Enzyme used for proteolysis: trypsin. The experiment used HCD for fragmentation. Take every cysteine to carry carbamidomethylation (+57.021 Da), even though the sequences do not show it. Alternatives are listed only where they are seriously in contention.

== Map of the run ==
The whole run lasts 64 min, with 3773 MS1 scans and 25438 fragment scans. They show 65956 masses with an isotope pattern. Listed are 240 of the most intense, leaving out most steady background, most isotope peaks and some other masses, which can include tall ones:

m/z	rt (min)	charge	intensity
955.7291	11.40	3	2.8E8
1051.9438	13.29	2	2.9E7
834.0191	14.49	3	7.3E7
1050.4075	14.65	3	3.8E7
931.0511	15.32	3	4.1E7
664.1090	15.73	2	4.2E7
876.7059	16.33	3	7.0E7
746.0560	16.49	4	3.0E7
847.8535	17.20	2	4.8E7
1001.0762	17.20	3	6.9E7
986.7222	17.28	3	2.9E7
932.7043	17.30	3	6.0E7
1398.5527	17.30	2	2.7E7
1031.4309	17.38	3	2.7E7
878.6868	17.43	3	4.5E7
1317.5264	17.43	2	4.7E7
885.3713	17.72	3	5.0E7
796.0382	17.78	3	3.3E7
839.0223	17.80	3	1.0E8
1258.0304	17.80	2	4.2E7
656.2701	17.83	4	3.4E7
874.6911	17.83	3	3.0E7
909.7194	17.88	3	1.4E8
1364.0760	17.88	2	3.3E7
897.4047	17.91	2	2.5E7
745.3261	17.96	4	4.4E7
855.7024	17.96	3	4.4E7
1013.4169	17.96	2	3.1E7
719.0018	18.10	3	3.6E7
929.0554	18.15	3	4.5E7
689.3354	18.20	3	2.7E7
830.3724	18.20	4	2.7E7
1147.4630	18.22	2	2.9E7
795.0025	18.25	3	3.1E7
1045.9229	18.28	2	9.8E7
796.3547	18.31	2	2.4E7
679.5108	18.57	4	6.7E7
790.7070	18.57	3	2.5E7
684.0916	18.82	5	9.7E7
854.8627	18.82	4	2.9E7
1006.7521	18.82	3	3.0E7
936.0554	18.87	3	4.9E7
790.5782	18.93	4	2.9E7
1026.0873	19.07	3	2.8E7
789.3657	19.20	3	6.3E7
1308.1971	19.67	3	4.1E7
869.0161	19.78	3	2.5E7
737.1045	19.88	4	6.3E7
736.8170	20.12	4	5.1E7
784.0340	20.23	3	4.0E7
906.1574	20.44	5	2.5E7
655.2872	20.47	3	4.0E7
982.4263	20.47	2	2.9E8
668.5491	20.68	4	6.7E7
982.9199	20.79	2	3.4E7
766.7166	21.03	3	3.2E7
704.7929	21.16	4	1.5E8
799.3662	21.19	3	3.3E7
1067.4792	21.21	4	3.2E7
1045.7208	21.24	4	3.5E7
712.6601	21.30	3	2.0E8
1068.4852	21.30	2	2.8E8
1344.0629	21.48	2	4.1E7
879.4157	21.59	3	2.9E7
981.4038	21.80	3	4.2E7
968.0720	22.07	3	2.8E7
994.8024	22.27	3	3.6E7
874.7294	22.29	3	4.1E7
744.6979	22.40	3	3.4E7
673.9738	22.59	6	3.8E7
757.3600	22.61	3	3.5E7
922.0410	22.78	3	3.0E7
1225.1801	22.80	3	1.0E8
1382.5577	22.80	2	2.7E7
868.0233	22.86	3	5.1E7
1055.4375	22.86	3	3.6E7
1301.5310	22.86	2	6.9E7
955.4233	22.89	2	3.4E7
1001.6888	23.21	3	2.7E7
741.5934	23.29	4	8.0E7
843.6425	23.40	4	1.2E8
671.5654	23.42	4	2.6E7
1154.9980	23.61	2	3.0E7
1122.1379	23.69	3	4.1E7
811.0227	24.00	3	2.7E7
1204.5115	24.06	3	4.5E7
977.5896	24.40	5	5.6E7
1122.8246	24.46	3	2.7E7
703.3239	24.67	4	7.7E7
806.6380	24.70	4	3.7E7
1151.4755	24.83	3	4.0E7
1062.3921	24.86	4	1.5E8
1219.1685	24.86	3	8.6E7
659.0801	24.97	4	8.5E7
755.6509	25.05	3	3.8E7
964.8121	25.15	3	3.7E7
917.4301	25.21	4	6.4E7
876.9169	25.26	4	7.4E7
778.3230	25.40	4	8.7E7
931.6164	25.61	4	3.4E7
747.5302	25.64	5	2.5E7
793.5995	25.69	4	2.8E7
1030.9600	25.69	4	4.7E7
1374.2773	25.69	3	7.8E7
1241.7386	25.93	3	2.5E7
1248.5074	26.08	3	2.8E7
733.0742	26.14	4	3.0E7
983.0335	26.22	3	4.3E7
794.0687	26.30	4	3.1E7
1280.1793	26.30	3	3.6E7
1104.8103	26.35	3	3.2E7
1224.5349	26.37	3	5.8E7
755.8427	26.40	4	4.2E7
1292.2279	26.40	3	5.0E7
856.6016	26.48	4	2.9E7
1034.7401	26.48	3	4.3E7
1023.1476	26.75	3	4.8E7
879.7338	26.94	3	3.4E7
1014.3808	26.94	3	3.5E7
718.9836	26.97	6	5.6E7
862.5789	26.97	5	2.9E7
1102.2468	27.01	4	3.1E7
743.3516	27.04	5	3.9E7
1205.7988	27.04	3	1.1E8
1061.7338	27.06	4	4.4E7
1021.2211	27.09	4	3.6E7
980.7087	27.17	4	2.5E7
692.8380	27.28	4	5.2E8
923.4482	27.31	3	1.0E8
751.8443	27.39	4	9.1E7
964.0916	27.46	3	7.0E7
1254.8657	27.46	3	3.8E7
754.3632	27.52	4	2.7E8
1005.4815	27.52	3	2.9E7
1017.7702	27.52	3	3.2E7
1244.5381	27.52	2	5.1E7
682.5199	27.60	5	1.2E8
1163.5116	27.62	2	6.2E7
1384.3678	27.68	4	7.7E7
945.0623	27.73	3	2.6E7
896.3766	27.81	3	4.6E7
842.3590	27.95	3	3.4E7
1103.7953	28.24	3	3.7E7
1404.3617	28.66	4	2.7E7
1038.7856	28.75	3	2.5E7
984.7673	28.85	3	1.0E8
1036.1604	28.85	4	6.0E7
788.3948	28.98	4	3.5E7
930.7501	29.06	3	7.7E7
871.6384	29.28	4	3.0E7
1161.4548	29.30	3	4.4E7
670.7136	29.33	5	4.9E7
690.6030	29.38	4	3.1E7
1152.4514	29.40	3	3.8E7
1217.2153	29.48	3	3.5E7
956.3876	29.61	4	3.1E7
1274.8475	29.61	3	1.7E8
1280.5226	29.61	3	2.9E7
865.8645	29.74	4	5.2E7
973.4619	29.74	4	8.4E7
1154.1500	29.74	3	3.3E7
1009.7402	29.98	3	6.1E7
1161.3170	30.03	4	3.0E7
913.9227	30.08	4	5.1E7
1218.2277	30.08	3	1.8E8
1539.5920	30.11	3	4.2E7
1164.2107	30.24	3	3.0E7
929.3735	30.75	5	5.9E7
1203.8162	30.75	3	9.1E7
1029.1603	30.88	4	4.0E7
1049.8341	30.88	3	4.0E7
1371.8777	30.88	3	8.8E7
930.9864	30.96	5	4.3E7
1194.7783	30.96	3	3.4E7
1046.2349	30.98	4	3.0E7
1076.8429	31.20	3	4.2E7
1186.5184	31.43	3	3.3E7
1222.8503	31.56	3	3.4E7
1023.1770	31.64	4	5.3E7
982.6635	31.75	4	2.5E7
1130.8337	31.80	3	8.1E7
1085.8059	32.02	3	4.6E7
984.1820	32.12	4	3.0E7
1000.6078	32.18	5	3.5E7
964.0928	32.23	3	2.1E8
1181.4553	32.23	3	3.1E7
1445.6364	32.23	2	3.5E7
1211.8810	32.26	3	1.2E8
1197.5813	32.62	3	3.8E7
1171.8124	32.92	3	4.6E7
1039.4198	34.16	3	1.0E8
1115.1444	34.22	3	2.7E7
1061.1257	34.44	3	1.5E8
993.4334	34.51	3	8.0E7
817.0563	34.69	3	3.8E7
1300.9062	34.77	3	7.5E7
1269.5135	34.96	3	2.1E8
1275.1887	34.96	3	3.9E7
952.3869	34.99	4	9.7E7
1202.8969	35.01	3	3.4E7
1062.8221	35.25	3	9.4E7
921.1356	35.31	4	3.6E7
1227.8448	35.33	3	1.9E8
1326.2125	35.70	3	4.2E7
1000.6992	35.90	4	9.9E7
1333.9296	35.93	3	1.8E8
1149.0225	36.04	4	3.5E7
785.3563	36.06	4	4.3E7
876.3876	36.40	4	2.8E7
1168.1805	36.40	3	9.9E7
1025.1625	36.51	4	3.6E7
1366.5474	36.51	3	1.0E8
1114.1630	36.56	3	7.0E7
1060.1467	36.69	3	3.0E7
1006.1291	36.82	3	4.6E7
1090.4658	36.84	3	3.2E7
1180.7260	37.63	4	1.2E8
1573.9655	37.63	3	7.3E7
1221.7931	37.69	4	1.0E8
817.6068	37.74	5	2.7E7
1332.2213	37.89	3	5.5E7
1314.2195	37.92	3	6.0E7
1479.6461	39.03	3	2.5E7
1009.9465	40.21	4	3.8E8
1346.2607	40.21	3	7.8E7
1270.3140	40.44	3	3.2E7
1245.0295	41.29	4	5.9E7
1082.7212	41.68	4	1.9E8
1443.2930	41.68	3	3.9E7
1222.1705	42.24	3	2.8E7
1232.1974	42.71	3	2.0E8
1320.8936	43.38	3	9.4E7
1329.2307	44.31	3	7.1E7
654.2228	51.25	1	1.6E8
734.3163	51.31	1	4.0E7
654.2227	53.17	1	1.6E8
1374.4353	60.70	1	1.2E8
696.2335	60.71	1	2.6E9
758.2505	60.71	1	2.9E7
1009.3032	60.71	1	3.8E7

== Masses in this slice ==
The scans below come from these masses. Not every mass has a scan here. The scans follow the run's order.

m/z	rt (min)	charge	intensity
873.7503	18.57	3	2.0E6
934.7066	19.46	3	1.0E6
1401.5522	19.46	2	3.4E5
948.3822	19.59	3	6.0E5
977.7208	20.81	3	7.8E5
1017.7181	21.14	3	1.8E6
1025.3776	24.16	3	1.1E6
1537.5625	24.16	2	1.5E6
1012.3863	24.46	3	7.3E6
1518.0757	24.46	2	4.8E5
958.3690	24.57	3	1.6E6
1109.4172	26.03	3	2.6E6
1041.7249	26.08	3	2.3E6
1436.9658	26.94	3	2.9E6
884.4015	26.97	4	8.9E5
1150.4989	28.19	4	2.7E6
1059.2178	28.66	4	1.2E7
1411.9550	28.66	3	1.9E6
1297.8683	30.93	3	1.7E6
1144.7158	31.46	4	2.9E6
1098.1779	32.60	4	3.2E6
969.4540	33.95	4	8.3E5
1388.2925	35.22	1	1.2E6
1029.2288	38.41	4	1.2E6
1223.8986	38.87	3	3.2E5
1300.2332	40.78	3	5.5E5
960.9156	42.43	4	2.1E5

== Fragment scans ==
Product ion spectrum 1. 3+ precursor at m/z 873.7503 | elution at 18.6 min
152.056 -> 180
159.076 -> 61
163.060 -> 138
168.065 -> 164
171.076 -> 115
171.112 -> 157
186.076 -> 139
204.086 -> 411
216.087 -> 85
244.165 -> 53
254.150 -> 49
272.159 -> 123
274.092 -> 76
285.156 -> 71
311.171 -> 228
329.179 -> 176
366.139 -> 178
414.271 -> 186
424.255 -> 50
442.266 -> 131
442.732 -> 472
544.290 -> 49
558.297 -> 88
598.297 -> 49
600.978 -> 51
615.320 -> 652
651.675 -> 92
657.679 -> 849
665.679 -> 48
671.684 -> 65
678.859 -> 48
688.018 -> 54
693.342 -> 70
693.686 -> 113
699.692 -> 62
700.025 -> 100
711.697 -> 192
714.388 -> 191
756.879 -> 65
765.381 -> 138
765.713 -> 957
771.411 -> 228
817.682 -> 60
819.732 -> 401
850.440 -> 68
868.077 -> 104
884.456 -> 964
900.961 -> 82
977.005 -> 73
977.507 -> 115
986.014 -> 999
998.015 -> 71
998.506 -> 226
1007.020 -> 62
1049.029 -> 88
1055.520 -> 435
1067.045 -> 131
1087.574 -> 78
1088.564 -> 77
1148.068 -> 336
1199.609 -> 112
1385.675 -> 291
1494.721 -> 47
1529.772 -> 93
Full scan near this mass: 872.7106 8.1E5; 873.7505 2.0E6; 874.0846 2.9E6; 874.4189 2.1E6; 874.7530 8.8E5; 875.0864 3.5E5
Annotation: -
First choice: unassigned

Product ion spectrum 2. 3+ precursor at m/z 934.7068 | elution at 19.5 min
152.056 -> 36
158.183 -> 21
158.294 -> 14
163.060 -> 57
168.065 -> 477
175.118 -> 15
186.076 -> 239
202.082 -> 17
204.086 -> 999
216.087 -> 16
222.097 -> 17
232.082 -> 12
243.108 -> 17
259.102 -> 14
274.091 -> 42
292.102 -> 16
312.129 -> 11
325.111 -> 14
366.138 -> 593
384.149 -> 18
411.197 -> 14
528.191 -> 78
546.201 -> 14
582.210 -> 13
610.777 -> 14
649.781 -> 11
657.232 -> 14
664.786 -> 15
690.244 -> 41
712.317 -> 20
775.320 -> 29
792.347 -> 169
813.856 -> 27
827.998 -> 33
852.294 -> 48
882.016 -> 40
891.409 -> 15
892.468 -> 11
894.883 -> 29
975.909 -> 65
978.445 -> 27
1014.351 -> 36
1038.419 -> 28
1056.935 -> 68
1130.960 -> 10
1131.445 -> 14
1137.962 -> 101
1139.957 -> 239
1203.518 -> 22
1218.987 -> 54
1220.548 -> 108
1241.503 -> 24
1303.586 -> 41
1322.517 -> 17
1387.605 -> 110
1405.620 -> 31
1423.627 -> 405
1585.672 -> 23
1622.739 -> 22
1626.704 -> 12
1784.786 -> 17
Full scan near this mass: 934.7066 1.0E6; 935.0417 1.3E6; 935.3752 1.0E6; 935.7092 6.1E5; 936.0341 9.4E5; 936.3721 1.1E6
Annotation: oxonium HexNAc-2H2O (168.07) | y1 (175.12) | oxonium HexNAc-H2O (186.08) | oxonium HexNAc (204.09) | b2 (243.11) | b3-H2O (312.13) | oxonium HexHexNAc (366.14) | b4-H2O (411.20) | oxonium Hex2HexNAc (528.19) | y4 (582.21) | Y0²⁺ (610.78) | Y1²⁺ (712.32) | y6-NH3 (775.32) | y6 (792.35) | Y2²⁺ (813.86) | y7 (891.41) | Y3²⁺ (894.88) | Y4²⁺ (975.91) | y8 (978.45) | Y5²⁺ (1056.94) | Y0 (1220.55) | Y1 (1423.63) | Y2 (1626.70)
First choice: NQSVPLSCCR carrying about 1582 Da of N-glycan of unsettled composition
Confidence: 90%
Alternatives: -

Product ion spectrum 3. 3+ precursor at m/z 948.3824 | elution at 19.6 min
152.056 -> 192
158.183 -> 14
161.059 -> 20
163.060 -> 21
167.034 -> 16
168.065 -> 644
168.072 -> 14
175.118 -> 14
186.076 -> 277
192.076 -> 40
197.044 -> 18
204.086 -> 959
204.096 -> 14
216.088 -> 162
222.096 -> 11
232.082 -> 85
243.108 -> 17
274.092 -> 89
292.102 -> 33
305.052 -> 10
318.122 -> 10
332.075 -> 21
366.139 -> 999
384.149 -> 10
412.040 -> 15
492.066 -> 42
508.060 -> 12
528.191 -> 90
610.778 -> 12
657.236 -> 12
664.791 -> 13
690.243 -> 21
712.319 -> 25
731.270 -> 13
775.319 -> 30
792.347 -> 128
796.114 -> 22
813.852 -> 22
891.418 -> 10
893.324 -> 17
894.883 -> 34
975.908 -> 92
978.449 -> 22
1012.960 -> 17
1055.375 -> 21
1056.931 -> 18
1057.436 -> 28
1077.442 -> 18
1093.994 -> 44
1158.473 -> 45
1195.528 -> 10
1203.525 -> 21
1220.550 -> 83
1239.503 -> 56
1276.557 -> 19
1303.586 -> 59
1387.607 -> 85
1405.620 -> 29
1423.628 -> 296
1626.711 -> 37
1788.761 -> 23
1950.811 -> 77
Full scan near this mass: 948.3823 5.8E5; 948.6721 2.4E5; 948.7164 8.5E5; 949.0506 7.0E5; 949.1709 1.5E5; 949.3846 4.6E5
Annotation: oxonium HexNAc-2H2O (168.07) | y1 (175.12) | oxonium HexNAc-H2O (186.08) | oxonium HexNAc (204.09) | b2 (243.11) | y2-NH3 (318.12) | oxonium HexHexNAc (366.14) | oxonium Hex2HexNAc (528.19) | Y0²⁺ (610.78) | Y1²⁺ (712.32) | y6-NH3 (775.32) | y6 (792.35) | Y2²⁺ (813.85) | y7 (891.42) | Y3²⁺ (894.88) | Y4²⁺ (975.91) | y8 (978.45) | Y5²⁺ (1056.93) | Y5²⁺+i (1057.44) | Y0 (1220.55) | Y1 (1423.63) | Y2 (1626.71) | Y3 (1788.76) | Y4 (1950.81)
First choice: NQSVPLSCCR with an N-glycan of about 1623 Da, composition not settled
Confidence: 90%
Alternatives: -

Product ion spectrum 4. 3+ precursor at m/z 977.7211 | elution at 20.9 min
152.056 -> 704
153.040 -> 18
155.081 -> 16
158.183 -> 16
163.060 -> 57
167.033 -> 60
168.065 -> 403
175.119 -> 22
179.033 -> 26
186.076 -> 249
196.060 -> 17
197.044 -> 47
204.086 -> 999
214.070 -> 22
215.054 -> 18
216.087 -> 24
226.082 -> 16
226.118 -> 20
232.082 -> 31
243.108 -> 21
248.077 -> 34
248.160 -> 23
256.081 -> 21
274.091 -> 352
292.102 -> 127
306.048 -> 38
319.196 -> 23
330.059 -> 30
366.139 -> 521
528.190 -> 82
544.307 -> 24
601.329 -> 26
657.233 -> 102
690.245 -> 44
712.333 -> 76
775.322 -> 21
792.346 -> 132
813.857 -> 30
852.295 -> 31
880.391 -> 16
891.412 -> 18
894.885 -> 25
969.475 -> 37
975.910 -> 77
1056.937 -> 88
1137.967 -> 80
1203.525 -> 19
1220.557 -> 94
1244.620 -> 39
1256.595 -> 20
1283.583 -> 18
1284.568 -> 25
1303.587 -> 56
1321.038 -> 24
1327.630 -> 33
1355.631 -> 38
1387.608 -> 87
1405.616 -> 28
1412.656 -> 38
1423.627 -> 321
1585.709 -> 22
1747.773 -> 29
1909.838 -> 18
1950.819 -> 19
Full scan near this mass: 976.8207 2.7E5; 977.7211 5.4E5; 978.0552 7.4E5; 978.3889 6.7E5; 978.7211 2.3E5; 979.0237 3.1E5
Annotation: oxonium HexNAc-2H2O (168.07) | y1 (175.12) | oxonium HexNAc-H2O (186.08) | oxonium HexNAc (204.09) | b2-NH3 (226.08) | b2 (243.11) | oxonium NeuAc-H2O (274.09) | oxonium NeuAc (292.10) | oxonium HexHexNAc (366.14) | oxonium Hex2HexNAc (528.19) | oxonium HexHexNAcNeuAc (657.23) | y6-NH3 (775.32) | y6 (792.35) | Y2²⁺ (813.86) | y7 (891.41) | Y3²⁺ (894.89) | Y4²⁺ (975.91) | Y5²⁺ (1056.94) | Y0 (1220.56) | Y1 (1423.63) | Y4 (1950.82)
First choice: N(HexNAc3Hex5NeuAc1)QSVPLSCCR
Confidence: 90%
Alternatives: -

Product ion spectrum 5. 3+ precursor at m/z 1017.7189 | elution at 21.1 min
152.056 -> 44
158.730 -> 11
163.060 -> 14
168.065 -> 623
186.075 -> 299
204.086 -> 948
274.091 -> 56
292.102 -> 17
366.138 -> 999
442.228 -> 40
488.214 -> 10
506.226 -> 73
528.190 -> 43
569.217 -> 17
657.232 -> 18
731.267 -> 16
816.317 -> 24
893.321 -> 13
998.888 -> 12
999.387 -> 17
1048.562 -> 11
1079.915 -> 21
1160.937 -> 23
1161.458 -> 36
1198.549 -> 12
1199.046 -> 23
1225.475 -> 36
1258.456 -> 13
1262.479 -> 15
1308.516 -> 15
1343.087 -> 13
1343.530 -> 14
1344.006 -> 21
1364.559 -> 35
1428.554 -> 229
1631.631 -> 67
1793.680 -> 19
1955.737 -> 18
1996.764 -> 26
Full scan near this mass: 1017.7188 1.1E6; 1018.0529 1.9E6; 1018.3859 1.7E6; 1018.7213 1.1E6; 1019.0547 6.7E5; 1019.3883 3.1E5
Annotation: -
First choice: no reliable match

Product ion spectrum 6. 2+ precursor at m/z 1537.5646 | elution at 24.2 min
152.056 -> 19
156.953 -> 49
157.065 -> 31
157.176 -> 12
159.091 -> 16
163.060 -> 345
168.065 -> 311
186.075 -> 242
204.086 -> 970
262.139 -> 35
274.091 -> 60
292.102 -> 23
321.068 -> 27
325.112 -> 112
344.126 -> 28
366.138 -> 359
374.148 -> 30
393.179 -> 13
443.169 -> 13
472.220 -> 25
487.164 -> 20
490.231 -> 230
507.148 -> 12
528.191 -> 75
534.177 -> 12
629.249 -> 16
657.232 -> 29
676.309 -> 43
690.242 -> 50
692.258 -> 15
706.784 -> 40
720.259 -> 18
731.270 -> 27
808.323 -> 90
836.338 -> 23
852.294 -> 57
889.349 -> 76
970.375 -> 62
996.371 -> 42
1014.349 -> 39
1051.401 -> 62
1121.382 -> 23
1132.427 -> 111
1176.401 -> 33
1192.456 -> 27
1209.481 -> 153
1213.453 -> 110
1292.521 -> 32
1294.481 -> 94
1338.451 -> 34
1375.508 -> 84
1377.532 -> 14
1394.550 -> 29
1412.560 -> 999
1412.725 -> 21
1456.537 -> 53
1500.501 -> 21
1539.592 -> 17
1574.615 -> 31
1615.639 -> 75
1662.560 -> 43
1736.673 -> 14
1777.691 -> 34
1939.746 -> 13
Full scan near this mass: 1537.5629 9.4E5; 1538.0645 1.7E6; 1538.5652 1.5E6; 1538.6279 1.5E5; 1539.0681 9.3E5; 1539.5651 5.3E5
Annotation: immonium W (159.09) | oxonium HexNAc-2H2O (168.07) | oxonium HexNAc-H2O (186.08) | oxonium HexNAc (204.09) | y2 (262.14) | int. CC (321.07) | int. PMD (344.13) | oxonium HexHexNAc (366.14) | b3 (374.15) | y3 (393.18) | y4-H2O (472.22) | y4 (490.23) | int. CCW (507.15) | oxonium Hex2HexNAc (528.19) | b4 (534.18) | y5 (676.31) | a5 (692.26) | Y1²⁺ (706.78) | b5 (720.26) | Y2²⁺ (808.32) | y6 (836.34) | Y3²⁺ (889.35) | Y4²⁺ (970.38) | y7 (996.37) | Y5²⁺ (1051.40) | Y0 (1209.48) | Y1 (1412.56) | Y2 (1615.64) | Y3 (1777.69) | Y4 (1939.75)
First choice: VNCCWPMDK, glycosylated (about 1865 Da of glycan, composition uncertain)
Confidence: 90%
Alternatives: -

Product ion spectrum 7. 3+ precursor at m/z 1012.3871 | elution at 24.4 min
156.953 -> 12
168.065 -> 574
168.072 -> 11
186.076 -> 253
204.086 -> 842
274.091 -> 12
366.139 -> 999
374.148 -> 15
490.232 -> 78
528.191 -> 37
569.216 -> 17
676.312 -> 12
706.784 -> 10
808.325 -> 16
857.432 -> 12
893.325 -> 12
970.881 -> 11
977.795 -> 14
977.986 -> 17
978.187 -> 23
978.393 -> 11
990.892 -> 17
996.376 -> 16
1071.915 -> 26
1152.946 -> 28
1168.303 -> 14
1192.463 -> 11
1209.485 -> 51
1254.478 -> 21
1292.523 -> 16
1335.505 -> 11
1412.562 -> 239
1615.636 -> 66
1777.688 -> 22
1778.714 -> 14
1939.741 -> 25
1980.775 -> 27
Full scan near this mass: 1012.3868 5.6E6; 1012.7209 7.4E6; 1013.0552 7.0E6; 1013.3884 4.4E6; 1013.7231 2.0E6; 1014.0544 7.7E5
Annotation: oxonium HexNAc-2H2O (168.07) | oxonium HexNAc-H2O (186.08) | oxonium HexNAc (204.09) | oxonium HexHexNAc (366.14) | b3 (374.15) | y4 (490.23) | oxonium Hex2HexNAc (528.19) | y5 (676.31) | Y1²⁺ (706.78) | Y2²⁺ (808.33) | y7 (996.38) | Y0 (1209.49) | Y1 (1412.56) | Y2 (1615.64) | Y3 (1777.69) | Y4 (1939.74)
First choice: VN(HexNAc5Hex5)CCWPMDK
Confidence: 90%
Alternatives: -

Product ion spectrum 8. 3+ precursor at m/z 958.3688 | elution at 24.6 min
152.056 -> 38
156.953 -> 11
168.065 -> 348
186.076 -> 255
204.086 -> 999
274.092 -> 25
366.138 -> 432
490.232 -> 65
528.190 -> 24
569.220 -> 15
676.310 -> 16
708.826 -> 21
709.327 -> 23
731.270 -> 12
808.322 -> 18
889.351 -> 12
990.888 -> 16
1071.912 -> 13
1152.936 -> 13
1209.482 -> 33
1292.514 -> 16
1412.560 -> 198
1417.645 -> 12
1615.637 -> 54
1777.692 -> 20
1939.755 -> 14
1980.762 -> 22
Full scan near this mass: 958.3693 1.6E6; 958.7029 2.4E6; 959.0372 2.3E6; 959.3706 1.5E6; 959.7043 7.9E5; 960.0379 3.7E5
Annotation: oxonium HexNAc-2H2O (168.07) | oxonium HexNAc-H2O (186.08) | oxonium HexNAc (204.09) | oxonium HexHexNAc (366.14) | y4 (490.23) | oxonium Hex2HexNAc (528.19) | y5 (676.31) | Y2²⁺ (808.32) | Y3²⁺ (889.35) | Y0 (1209.48) | Y1 (1412.56) | Y2 (1615.64) | Y3 (1777.69) | Y4 (1939.76)
First choice: VN(HexNAc5Hex4)CCWPMDK
Confidence: 90%
Alternatives: -

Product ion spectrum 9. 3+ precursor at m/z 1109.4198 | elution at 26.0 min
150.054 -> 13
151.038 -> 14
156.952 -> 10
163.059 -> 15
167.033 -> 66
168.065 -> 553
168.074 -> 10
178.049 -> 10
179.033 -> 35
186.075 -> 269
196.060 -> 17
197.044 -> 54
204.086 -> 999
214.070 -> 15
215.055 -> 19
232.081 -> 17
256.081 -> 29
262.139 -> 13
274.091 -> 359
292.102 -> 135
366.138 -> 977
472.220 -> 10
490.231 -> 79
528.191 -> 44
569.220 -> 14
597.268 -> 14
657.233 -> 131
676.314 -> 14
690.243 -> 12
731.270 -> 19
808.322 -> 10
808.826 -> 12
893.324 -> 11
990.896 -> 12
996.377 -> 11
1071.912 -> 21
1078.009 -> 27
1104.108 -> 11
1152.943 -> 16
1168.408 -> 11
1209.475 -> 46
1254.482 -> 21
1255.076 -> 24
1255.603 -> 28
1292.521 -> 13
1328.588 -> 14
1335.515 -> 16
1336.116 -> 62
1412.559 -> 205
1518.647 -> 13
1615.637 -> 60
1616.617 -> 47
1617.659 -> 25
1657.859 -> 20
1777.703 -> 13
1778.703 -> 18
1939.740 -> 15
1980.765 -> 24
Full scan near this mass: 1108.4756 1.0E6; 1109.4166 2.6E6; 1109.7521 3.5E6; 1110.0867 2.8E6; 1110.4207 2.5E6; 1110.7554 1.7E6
Annotation: oxonium HexNAc-2H2O (168.07) | oxonium HexNAc-H2O (186.08) | oxonium HexNAc (204.09) | y2 (262.14) | oxonium NeuAc-H2O (274.09) | oxonium NeuAc (292.10) | oxonium HexHexNAc (366.14) | y4-H2O (472.22) | y4 (490.23) | oxonium Hex2HexNAc (528.19) | oxonium HexHexNAcNeuAc (657.23) | y5 (676.31) | Y2²⁺ (808.32) | Y2²⁺+i (808.83) | y7 (996.38) | Y0 (1209.48) | Y1 (1412.56) | Y2 (1615.64) | Y3 (1777.70) | Y3+i (1778.70) | Y4 (1939.74)
First choice: VN(HexNAc5Hex5NeuAc1)CCWPMDK
Confidence: 90%
Alternatives: -

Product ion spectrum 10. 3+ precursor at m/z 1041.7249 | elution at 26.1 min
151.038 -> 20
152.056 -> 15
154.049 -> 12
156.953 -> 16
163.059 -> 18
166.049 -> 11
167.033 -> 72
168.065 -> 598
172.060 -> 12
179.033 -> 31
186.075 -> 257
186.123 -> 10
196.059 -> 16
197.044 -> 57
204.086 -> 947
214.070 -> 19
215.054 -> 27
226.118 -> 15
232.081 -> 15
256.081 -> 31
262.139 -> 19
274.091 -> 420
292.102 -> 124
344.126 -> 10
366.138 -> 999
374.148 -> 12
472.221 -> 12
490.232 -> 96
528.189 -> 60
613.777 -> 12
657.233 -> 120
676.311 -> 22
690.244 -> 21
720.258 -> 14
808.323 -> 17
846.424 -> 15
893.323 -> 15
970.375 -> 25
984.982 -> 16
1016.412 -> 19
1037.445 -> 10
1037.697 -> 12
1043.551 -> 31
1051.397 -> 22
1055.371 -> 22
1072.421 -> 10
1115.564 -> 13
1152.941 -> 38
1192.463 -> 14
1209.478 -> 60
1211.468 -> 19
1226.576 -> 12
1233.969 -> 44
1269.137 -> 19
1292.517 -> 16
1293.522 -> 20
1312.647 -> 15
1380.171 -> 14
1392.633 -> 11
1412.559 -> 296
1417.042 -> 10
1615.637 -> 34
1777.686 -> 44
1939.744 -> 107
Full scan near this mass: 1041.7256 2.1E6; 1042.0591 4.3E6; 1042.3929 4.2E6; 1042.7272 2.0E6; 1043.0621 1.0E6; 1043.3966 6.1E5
Annotation: oxonium HexNAc-2H2O (168.07) | oxonium HexNAc-H2O (186.08) | a2 (186.12) | oxonium HexNAc (204.09) | y2 (262.14) | oxonium NeuAc-H2O (274.09) | oxonium NeuAc (292.10) | int. PMD (344.13) | oxonium HexHexNAc (366.14) | b3 (374.15) | y4-H2O (472.22) | y4 (490.23) | oxonium Hex2HexNAc (528.19) | oxonium HexHexNAcNeuAc (657.23) | y5 (676.31) | b5 (720.26) | Y2²⁺ (808.32) | Y4²⁺ (970.38) | Y5²⁺ (1051.40) | Y0 (1209.48) | Y1 (1412.56) | Y2 (1615.64) | Y3 (1777.69) | Y4 (1939.74)
First choice: VN(HexNAc4Hex5NeuAc1)CCWPMDK
Confidence: 90%
Alternatives: -

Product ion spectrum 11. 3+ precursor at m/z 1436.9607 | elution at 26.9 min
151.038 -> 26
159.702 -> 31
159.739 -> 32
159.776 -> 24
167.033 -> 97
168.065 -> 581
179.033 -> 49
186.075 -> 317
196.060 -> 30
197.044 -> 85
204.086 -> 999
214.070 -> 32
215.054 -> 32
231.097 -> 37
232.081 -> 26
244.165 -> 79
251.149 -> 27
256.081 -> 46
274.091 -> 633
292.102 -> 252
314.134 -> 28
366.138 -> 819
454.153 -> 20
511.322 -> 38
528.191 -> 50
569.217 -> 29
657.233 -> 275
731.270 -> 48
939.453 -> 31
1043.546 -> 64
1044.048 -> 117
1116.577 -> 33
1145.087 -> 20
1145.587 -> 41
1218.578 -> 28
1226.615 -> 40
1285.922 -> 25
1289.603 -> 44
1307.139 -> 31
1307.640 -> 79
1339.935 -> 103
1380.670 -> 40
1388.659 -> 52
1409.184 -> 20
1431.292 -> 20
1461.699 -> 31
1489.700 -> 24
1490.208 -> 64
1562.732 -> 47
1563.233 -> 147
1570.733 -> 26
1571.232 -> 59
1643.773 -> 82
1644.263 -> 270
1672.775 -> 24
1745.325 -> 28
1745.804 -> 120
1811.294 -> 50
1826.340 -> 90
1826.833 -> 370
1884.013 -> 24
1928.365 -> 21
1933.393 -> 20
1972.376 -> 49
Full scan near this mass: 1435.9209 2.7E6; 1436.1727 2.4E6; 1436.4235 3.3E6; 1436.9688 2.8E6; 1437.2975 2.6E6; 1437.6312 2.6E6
Annotation: -
First choice: not identified

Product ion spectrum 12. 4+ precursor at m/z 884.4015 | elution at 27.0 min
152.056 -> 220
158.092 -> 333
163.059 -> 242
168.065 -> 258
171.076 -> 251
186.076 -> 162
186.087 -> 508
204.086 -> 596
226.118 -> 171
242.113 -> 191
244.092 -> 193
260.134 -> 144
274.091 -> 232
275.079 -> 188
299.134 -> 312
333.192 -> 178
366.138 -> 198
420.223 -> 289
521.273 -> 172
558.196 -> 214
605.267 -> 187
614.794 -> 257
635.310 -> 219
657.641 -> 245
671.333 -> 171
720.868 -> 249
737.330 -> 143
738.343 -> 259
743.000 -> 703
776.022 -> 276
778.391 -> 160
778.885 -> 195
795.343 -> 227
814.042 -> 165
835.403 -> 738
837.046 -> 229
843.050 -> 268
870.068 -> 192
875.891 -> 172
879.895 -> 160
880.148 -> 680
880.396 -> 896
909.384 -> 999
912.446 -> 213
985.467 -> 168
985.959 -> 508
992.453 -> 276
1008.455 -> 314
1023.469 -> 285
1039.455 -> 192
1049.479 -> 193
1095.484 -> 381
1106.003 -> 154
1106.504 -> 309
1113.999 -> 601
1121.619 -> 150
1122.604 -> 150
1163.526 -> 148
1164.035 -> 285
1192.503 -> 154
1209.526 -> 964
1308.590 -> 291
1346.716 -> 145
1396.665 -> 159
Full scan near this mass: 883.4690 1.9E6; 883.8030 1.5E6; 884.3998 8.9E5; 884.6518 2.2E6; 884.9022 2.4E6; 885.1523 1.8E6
Annotation: a2 (158.09) | b2 (186.09) | int. QP (226.12) | int. NE (244.09) | int. CN (275.08) | y2 (333.19) | y3 (420.22) | y4 (521.27) | int. PGCNE (558.20) | y10²⁺ (605.27) | b12²⁺ (614.79) | y5 (635.31) | b13²⁺ (671.33) | b14²⁺ (720.87) | b21³⁺ (743.00) | b22³⁺ (776.02) | y6 (795.34) | b23³⁺ (814.04) | b16²⁺ (835.40) | b24³⁺ (843.05) | precursor-H2O⁴⁺ (879.90) | precursor-NH3⁴⁺ (880.15) | precursor-NH3⁴⁺+i (880.40) | y7 (909.38) | b18²⁺ (912.45) | b19²⁺ (992.45) | y8 (1008.46) | b20²⁺ (1049.48) | y9 (1095.48) | b21²⁺ (1114.00) | b22²⁺ (1163.53) | b22²⁺+i (1164.04) | y10-NH3 (1192.50) | y10 (1209.53) | y11 (1308.59)
First choice: NAGQPLHASSHQLVDNPGCNEVNSVNCNTSWK
Confidence: 99%
Alternatives: -

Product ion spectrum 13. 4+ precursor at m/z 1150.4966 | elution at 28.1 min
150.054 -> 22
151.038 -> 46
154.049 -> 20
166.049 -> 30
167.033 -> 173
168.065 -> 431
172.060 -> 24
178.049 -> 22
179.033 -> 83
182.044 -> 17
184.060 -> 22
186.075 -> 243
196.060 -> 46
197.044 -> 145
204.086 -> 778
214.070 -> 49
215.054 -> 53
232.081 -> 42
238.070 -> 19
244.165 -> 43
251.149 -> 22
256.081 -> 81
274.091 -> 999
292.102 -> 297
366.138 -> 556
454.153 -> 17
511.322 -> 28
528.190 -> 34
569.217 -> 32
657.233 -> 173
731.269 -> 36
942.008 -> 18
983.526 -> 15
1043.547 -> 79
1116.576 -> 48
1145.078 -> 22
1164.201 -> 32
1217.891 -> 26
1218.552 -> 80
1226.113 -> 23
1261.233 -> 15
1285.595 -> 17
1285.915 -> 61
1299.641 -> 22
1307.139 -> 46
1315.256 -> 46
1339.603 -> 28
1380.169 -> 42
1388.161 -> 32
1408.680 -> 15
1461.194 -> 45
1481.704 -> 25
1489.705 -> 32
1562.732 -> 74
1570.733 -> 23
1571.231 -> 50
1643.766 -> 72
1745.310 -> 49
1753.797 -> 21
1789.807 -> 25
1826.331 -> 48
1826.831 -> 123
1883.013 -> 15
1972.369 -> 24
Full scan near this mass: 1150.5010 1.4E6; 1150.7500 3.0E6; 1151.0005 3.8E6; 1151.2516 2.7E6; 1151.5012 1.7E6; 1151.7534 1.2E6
Annotation: -
First choice: no confident match

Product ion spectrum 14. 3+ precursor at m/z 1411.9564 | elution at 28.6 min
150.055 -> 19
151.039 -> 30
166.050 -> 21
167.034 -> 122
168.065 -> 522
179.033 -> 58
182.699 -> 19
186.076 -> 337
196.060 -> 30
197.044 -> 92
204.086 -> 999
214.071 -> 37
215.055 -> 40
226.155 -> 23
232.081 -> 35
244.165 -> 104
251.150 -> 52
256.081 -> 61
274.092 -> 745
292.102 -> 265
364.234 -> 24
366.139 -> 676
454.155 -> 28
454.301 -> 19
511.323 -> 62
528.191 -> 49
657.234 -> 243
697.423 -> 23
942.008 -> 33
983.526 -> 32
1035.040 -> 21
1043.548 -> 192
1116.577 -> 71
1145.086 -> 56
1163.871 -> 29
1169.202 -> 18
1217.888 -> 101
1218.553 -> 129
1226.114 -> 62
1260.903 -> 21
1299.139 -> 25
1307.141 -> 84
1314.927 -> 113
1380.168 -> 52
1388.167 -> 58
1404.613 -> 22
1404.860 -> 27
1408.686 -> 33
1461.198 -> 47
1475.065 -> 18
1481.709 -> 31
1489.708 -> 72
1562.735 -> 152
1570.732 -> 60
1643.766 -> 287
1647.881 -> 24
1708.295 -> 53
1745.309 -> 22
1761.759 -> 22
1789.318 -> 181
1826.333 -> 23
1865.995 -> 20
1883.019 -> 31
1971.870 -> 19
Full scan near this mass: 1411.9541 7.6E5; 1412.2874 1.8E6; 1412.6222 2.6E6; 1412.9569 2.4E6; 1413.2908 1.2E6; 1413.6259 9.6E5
Annotation: oxonium HexNAc-2H2O (168.07) | oxonium HexNAc-H2O (186.08) | oxonium HexNAc (204.09) | y2-H2O (226.16) | y2 (244.17) | b2 (251.15) | oxonium NeuAc-H2O (274.09) | oxonium NeuAc (292.10) | b3 (364.23) | oxonium HexHexNAc (366.14) | y4 (454.30) | y5 (511.32) | oxonium Hex2HexNAc (528.19) | oxonium HexHexNAcNeuAc (657.23) | y7 (697.42) | Y0²⁺ (942.01) | Y1²⁺ (1043.55) | Y1+Fuc²⁺ (1116.58) | Y2²⁺ (1145.09) | Y3²⁺ (1226.11) | Y4²⁺ (1307.14) | Y5²⁺ (1388.17) | Y0 (1883.02)
First choice: LHINHNN(HexNAc4Hex5Fuc1NeuAc2)LTESVGPLPK
Confidence: 90%
Alternatives: -

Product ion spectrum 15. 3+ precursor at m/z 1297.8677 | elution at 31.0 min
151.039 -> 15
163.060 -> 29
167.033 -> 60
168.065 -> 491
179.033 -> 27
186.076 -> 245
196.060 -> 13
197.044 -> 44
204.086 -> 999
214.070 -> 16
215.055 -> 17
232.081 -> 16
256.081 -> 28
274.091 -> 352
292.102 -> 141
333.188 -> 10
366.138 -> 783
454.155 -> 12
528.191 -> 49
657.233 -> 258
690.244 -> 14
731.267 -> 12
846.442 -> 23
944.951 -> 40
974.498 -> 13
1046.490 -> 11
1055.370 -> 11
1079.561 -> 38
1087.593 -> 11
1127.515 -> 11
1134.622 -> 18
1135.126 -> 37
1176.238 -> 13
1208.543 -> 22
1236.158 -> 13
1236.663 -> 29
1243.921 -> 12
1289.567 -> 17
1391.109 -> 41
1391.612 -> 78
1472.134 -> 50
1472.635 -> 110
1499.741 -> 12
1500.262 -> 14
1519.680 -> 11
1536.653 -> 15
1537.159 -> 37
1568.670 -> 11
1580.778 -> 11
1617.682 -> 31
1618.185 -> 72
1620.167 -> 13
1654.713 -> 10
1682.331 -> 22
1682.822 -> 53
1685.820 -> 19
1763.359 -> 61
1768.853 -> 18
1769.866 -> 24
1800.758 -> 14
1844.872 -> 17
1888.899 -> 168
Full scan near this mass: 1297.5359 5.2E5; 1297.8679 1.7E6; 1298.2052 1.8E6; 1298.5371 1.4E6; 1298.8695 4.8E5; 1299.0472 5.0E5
Annotation: oxonium HexNAc-2H2O (168.07) | oxonium HexNAc-H2O (186.08) | oxonium HexNAc (204.09) | oxonium NeuAc-H2O (274.09) | oxonium NeuAc (292.10) | y3 (333.19) | oxonium HexHexNAc (366.14) | oxonium Hex2HexNAc (528.19) | oxonium HexHexNAcNeuAc (657.23) | y8 (846.44) | Y1²⁺ (944.95) | y9 (974.50) | Y2²⁺ (1046.49) | y10 (1087.59) | Y3²⁺ (1127.52) | Y4²⁺ (1208.54) | Y5²⁺ (1289.57) | Y0 (1685.82) | Y1 (1888.90)
First choice: FN(HexNAc4Hex5NeuAc2)SSYLQGTNQITGR with an M+1 precursor
Confidence: 90%
Alternatives: -

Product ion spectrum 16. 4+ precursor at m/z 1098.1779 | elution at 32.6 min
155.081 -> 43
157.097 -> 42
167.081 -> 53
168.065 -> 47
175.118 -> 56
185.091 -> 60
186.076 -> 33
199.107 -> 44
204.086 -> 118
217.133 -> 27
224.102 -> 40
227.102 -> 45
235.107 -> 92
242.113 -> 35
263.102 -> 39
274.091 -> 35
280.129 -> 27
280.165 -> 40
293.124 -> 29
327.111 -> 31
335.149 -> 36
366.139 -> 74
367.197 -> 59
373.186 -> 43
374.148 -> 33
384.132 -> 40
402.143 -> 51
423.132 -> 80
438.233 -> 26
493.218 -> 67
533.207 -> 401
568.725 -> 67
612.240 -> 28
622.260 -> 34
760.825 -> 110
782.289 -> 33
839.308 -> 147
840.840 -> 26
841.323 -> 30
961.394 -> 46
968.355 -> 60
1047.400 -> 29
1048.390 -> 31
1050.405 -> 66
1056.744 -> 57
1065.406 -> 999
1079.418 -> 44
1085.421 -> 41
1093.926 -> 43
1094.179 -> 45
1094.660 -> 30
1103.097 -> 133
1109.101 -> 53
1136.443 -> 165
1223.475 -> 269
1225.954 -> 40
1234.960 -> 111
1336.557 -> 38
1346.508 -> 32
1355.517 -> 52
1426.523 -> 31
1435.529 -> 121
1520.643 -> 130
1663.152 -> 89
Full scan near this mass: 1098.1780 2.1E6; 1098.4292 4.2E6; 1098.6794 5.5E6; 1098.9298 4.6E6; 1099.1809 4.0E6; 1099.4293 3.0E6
Annotation: int. PG (155.08) | int. PS-CO (157.10) | int. PS-H2O (167.08) | y1 (175.12) | int. PS (185.09) | int. PE-CO (199.11) | int. PGS-H2O (224.10) | int. PE (227.10) | a2 (235.11) | int. PGS (242.11) | b2 (263.10) | y2 (335.15) | int. PFQ (373.19) | int. SCPG (402.14) | b3 (423.13) | y4 (493.22) | y9²⁺ (533.21) | y10²⁺ (568.73) | y11²⁺ (612.24) | y5 (622.26) | y14²⁺ (760.83) | y6 (782.29) | y7 (839.31) | y15²⁺ (840.84) | y18²⁺ (961.39) | y8 (968.36) | y9-H2O (1047.40) | y9 (1065.41) | b28³⁺ (1085.42) | precursor-NH3⁴⁺ (1093.93) | precursor-NH3⁴⁺+i (1094.18) | b29³⁺ (1109.10) | y10 (1136.44) | y11 (1223.48) | b20-H2O²⁺ (1225.95) | b20²⁺ (1234.96) | y12 (1336.56) | b23-H2O²⁺ (1346.51) | b23²⁺ (1355.52) | b24-H2O²⁺ (1426.52) | b24²⁺ (1435.53) | y14 (1520.64) | b29²⁺ (1663.15)
First choice: DFCPFQCPAHSHYELCGDSCPGSCPSLSAPEGCESACR
Confidence: 90%
Alternatives: -

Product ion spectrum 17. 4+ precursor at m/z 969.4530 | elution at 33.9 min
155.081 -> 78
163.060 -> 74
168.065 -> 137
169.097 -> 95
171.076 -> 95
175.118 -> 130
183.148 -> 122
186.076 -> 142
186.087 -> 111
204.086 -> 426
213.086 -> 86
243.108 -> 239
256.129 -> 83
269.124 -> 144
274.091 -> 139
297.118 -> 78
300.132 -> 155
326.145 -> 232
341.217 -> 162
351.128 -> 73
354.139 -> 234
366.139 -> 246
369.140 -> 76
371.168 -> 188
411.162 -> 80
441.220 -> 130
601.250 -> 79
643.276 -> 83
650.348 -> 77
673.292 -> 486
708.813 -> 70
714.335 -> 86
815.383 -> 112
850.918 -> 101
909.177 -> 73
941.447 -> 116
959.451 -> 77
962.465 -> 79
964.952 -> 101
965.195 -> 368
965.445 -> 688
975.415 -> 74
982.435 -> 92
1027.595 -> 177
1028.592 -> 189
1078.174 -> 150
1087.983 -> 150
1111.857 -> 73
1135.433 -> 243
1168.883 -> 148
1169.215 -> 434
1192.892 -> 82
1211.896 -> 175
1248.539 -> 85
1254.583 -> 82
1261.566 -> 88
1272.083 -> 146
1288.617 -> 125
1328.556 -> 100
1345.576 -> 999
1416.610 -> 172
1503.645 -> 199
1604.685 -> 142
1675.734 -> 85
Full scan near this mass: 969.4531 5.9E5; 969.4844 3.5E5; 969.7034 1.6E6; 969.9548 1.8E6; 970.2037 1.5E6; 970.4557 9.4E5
Annotation: int. PA (169.10) | y1 (175.12) | int. GQ (186.09) | int. PD (213.09) | b3 (243.11) | int. PAS (256.13) | b4 (300.13) | b5-NH3 (354.14) | b5 (371.17) | b6-NH3 (411.16) | y3 (441.22) | y4 (601.25) | b8 (643.28) | y10²⁺ (673.29) | y11²⁺ (708.81) | y5 (714.34) | y6 (815.38) | b19²⁺ (850.92) | y26³⁺ (959.45) | precursor-H2O⁴⁺ (964.95) | precursor-NH3⁴⁺ (965.20) | precursor-NH3⁴⁺+i (965.45) | y7 (975.42) | y30³⁺ (1078.17) | y19²⁺ (1087.98) | y31³⁺ (1111.86) | y8 (1135.43) | y33³⁺ (1168.88) | y33³⁺+i (1169.22) | y9 (1248.54) | y23²⁺ (1272.08) | y10-NH3 (1328.56) | y10 (1345.58) | y11 (1416.61) | y12 (1503.65) | y13 (1604.69) | y14 (1675.73)
First choice: GGQGAGNTGGLEPVHPASLPDSSLATSAPLCCTLCHER
Confidence: 99%
Alternatives: -

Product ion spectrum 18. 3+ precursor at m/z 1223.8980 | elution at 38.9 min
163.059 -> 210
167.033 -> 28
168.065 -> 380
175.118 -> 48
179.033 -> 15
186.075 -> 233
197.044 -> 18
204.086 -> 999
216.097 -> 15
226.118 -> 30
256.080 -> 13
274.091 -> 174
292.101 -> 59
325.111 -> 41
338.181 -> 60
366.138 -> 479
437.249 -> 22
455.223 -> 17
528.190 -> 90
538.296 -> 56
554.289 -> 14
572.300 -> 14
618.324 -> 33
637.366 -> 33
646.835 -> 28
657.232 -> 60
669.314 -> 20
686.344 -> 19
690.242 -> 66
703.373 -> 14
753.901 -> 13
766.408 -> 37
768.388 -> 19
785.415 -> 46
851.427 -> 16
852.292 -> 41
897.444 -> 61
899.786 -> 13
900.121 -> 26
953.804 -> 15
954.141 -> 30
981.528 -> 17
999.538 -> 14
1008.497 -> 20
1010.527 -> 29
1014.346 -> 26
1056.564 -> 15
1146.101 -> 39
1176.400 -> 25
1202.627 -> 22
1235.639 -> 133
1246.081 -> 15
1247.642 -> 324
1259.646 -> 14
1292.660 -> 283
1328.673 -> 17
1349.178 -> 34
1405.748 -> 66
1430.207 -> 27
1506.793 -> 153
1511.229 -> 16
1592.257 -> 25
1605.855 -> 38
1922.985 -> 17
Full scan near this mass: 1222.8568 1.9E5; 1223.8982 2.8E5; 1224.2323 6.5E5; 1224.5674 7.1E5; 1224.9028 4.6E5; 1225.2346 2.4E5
Annotation: oxonium HexNAc-2H2O (168.07) | y1 (175.12) | oxonium HexNAc-H2O (186.08) | oxonium HexNAc (204.09) | int. NT (216.10) | int. PQ (226.12) | y2 (338.18) | oxonium HexHexNAc (366.14) | y3 (437.25) | oxonium Hex2HexNAc (528.19) | y4 (538.30) | b6-H2O (554.29) | b6 (572.30) | y10²⁺ (618.32) | y5 (637.37) | y11²⁺ (646.84) | b7-NH3 (669.31) | b7 (686.34) | y12²⁺ (703.37) | y13²⁺ (753.90) | y6 (766.41) | b8-NH3 (768.39) | b8 (785.42) | y7 (897.44) | Y2³⁺ (899.79) | Y2³⁺+i (900.12) | Y3³⁺ (953.80) | Y3³⁺+i (954.14) | b10-H2O (981.53) | b10 (999.54) | y8 (1010.53) | b11 (1056.56) | Y0²⁺ (1146.10) | y10 (1235.64) | Y1²⁺ (1247.64) | y11 (1292.66) | Y2²⁺ (1349.18) | y12 (1405.75) | Y3²⁺ (1430.21) | y13 (1506.79) | Y4²⁺ (1511.23) | Y5²⁺ (1592.26) | y14 (1605.86)
First choice: VSVNTANVTLGPQLMEVTVYR carrying about 1378 Da of N-glycan of unsettled composition
Confidence: 90%
Alternatives: -

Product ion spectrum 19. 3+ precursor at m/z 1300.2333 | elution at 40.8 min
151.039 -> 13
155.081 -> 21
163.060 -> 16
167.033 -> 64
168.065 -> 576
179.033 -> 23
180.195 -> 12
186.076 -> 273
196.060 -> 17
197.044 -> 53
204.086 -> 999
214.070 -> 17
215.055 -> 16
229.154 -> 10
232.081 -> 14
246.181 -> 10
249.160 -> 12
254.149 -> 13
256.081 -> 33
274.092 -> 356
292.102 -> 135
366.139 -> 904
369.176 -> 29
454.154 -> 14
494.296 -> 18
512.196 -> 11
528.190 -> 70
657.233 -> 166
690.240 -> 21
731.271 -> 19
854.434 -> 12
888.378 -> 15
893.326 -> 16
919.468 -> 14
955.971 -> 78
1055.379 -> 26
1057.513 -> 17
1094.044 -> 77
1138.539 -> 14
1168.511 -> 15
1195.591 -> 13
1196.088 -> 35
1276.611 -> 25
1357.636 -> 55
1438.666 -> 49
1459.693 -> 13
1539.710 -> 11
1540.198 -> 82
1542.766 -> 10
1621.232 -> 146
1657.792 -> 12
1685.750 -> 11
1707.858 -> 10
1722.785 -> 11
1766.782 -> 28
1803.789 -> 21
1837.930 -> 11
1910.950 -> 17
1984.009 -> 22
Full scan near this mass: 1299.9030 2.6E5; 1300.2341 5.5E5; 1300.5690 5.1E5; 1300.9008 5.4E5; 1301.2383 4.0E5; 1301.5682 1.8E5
Annotation: int. PG (155.08) | oxonium HexNAc-2H2O (168.07) | oxonium HexNAc-H2O (186.08) | oxonium HexNAc (204.09) | y2-NH3 (229.15) | y2 (246.18) | a2 (249.16) | int. PGV (254.15) | oxonium HexHexNAc (366.14) | int. PGVD (369.18) | y4 (494.30) | oxonium HexHexNAcFuc (512.20) | oxonium Hex2HexNAc (528.19) | y16²⁺ (854.43) | Y1²⁺ (1094.04) | Y2²⁺ (1195.59) | Y2²⁺+i (1196.09) | Y3²⁺ (1276.61) | Y4²⁺ (1357.64) | Y5²⁺ (1438.67) | y16 (1707.86) | Y0 (1984.01)
First choice: IYPGVDFGGEELNVTFVK plus an N-glycan near 1915 Da; its composition is open
Confidence: 90%
Alternatives: -

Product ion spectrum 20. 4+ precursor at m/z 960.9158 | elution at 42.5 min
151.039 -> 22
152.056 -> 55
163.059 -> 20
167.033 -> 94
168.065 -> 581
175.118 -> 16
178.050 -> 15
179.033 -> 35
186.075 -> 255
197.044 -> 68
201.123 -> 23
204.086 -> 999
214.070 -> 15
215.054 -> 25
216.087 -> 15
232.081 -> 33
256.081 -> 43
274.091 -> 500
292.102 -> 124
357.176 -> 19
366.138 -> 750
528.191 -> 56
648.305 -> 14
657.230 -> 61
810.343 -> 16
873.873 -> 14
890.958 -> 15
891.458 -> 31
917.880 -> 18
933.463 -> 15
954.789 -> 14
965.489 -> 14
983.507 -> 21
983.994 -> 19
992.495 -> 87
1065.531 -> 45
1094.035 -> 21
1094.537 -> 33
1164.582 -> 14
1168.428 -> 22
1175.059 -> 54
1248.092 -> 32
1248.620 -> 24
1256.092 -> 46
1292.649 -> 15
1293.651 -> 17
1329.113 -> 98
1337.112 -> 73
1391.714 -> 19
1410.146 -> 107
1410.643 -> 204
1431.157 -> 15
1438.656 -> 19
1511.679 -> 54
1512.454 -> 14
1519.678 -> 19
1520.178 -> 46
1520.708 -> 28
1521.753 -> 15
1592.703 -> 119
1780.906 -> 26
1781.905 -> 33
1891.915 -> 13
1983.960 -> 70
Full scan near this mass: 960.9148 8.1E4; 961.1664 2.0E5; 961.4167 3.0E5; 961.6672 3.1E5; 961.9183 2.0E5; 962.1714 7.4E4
Annotation: oxonium HexNAc-2H2O (168.07) | oxonium HexNAc-H2O (186.08) | a2 (201.12) | oxonium HexNAc (204.09) | oxonium NeuAc-H2O (274.09) | oxonium NeuAc (292.10) | b3 (357.18) | oxonium HexHexNAc (366.14) | oxonium Hex2HexNAc (528.19) | oxonium HexHexNAcNeuAc (657.23) | Y0²⁺ (890.96) | Y0²⁺+i (891.46) | Y1²⁺ (992.50) | Y1+Fuc²⁺ (1065.53) | Y2²⁺ (1094.04) | Y2²⁺+i (1094.54) | b10 (1164.58) | Y3²⁺ (1175.06) | Y4²⁺ (1256.09) | b11 (1292.65) | b11+i (1293.65) | Y5²⁺ (1337.11) | b12 (1391.71) | Y0 (1780.91) | Y0+i (1781.91) | Y1 (1983.96)
First choice: DLQSLEDILHQVEN(HexNAc4Hex5Fuc1NeuAc1)K
Confidence: 90%
Alternatives: -

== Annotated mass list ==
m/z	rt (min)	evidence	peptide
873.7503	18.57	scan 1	no label
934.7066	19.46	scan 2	NQSVPLSCCR with an N-glycan of about 1582 Da, composition not settled
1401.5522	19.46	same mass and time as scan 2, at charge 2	NQSVPLSCCR plus an N-glycan near 1582 Da; its composition is open
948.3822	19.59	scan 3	NQSVPLSCCR plus an N-glycan near 1623 Da; its composition is open
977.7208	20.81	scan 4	N(HexNAc3Hex5NeuAc1)QSVPLSCCR
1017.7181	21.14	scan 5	no label
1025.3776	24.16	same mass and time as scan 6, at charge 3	VNCCWPMDK with an N-glycan of about 1865 Da, composition not settled
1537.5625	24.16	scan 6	VNCCWPMDK carrying about 1865 Da of N-glycan of unsettled composition
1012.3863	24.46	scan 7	VN(HexNAc5Hex5)CCWPMDK
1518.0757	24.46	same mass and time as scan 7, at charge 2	VN(HexNAc5Hex5)CCWPMDK
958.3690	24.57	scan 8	VN(HexNAc5Hex4)CCWPMDK
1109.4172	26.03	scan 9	VN(HexNAc5Hex5NeuAc1)CCWPMDK
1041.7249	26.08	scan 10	VN(HexNAc4Hex5NeuAc1)CCWPMDK
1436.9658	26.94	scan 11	no label
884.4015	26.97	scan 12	NAGQPLHASSHQLVDNPGCNEVNSVNCNTSWK
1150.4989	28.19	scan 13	no label
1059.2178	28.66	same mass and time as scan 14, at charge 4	LHINHNN(HexNAc4Hex5Fuc1NeuAc2)LTESVGPLPK
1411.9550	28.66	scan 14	LHINHNN(HexNAc4Hex5Fuc1NeuAc2)LTESVGPLPK
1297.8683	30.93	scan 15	FN(HexNAc4Hex5NeuAc2)SSYLQGTNQITGR with an M+1 precursor
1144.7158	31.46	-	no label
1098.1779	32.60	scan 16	DFCPFQCPAHSHYELCGDSCPGSCPSLSAPEGCESACR
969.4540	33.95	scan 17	GGQGAGNTGGLEPVHPASLPDSSLATSAPLCCTLCHER
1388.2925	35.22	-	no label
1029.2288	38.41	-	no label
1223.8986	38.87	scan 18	VSVNTANVTLGPQLMEVTVYR, glycosylated (about 1378 Da of glycan, composition uncertain)
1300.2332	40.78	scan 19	IYPGVDFGGEELNVTFVK plus an N-glycan near 1915 Da; its composition is open
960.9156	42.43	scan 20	DLQSLEDILHQVEN(HexNAc4Hex5Fuc1NeuAc1)K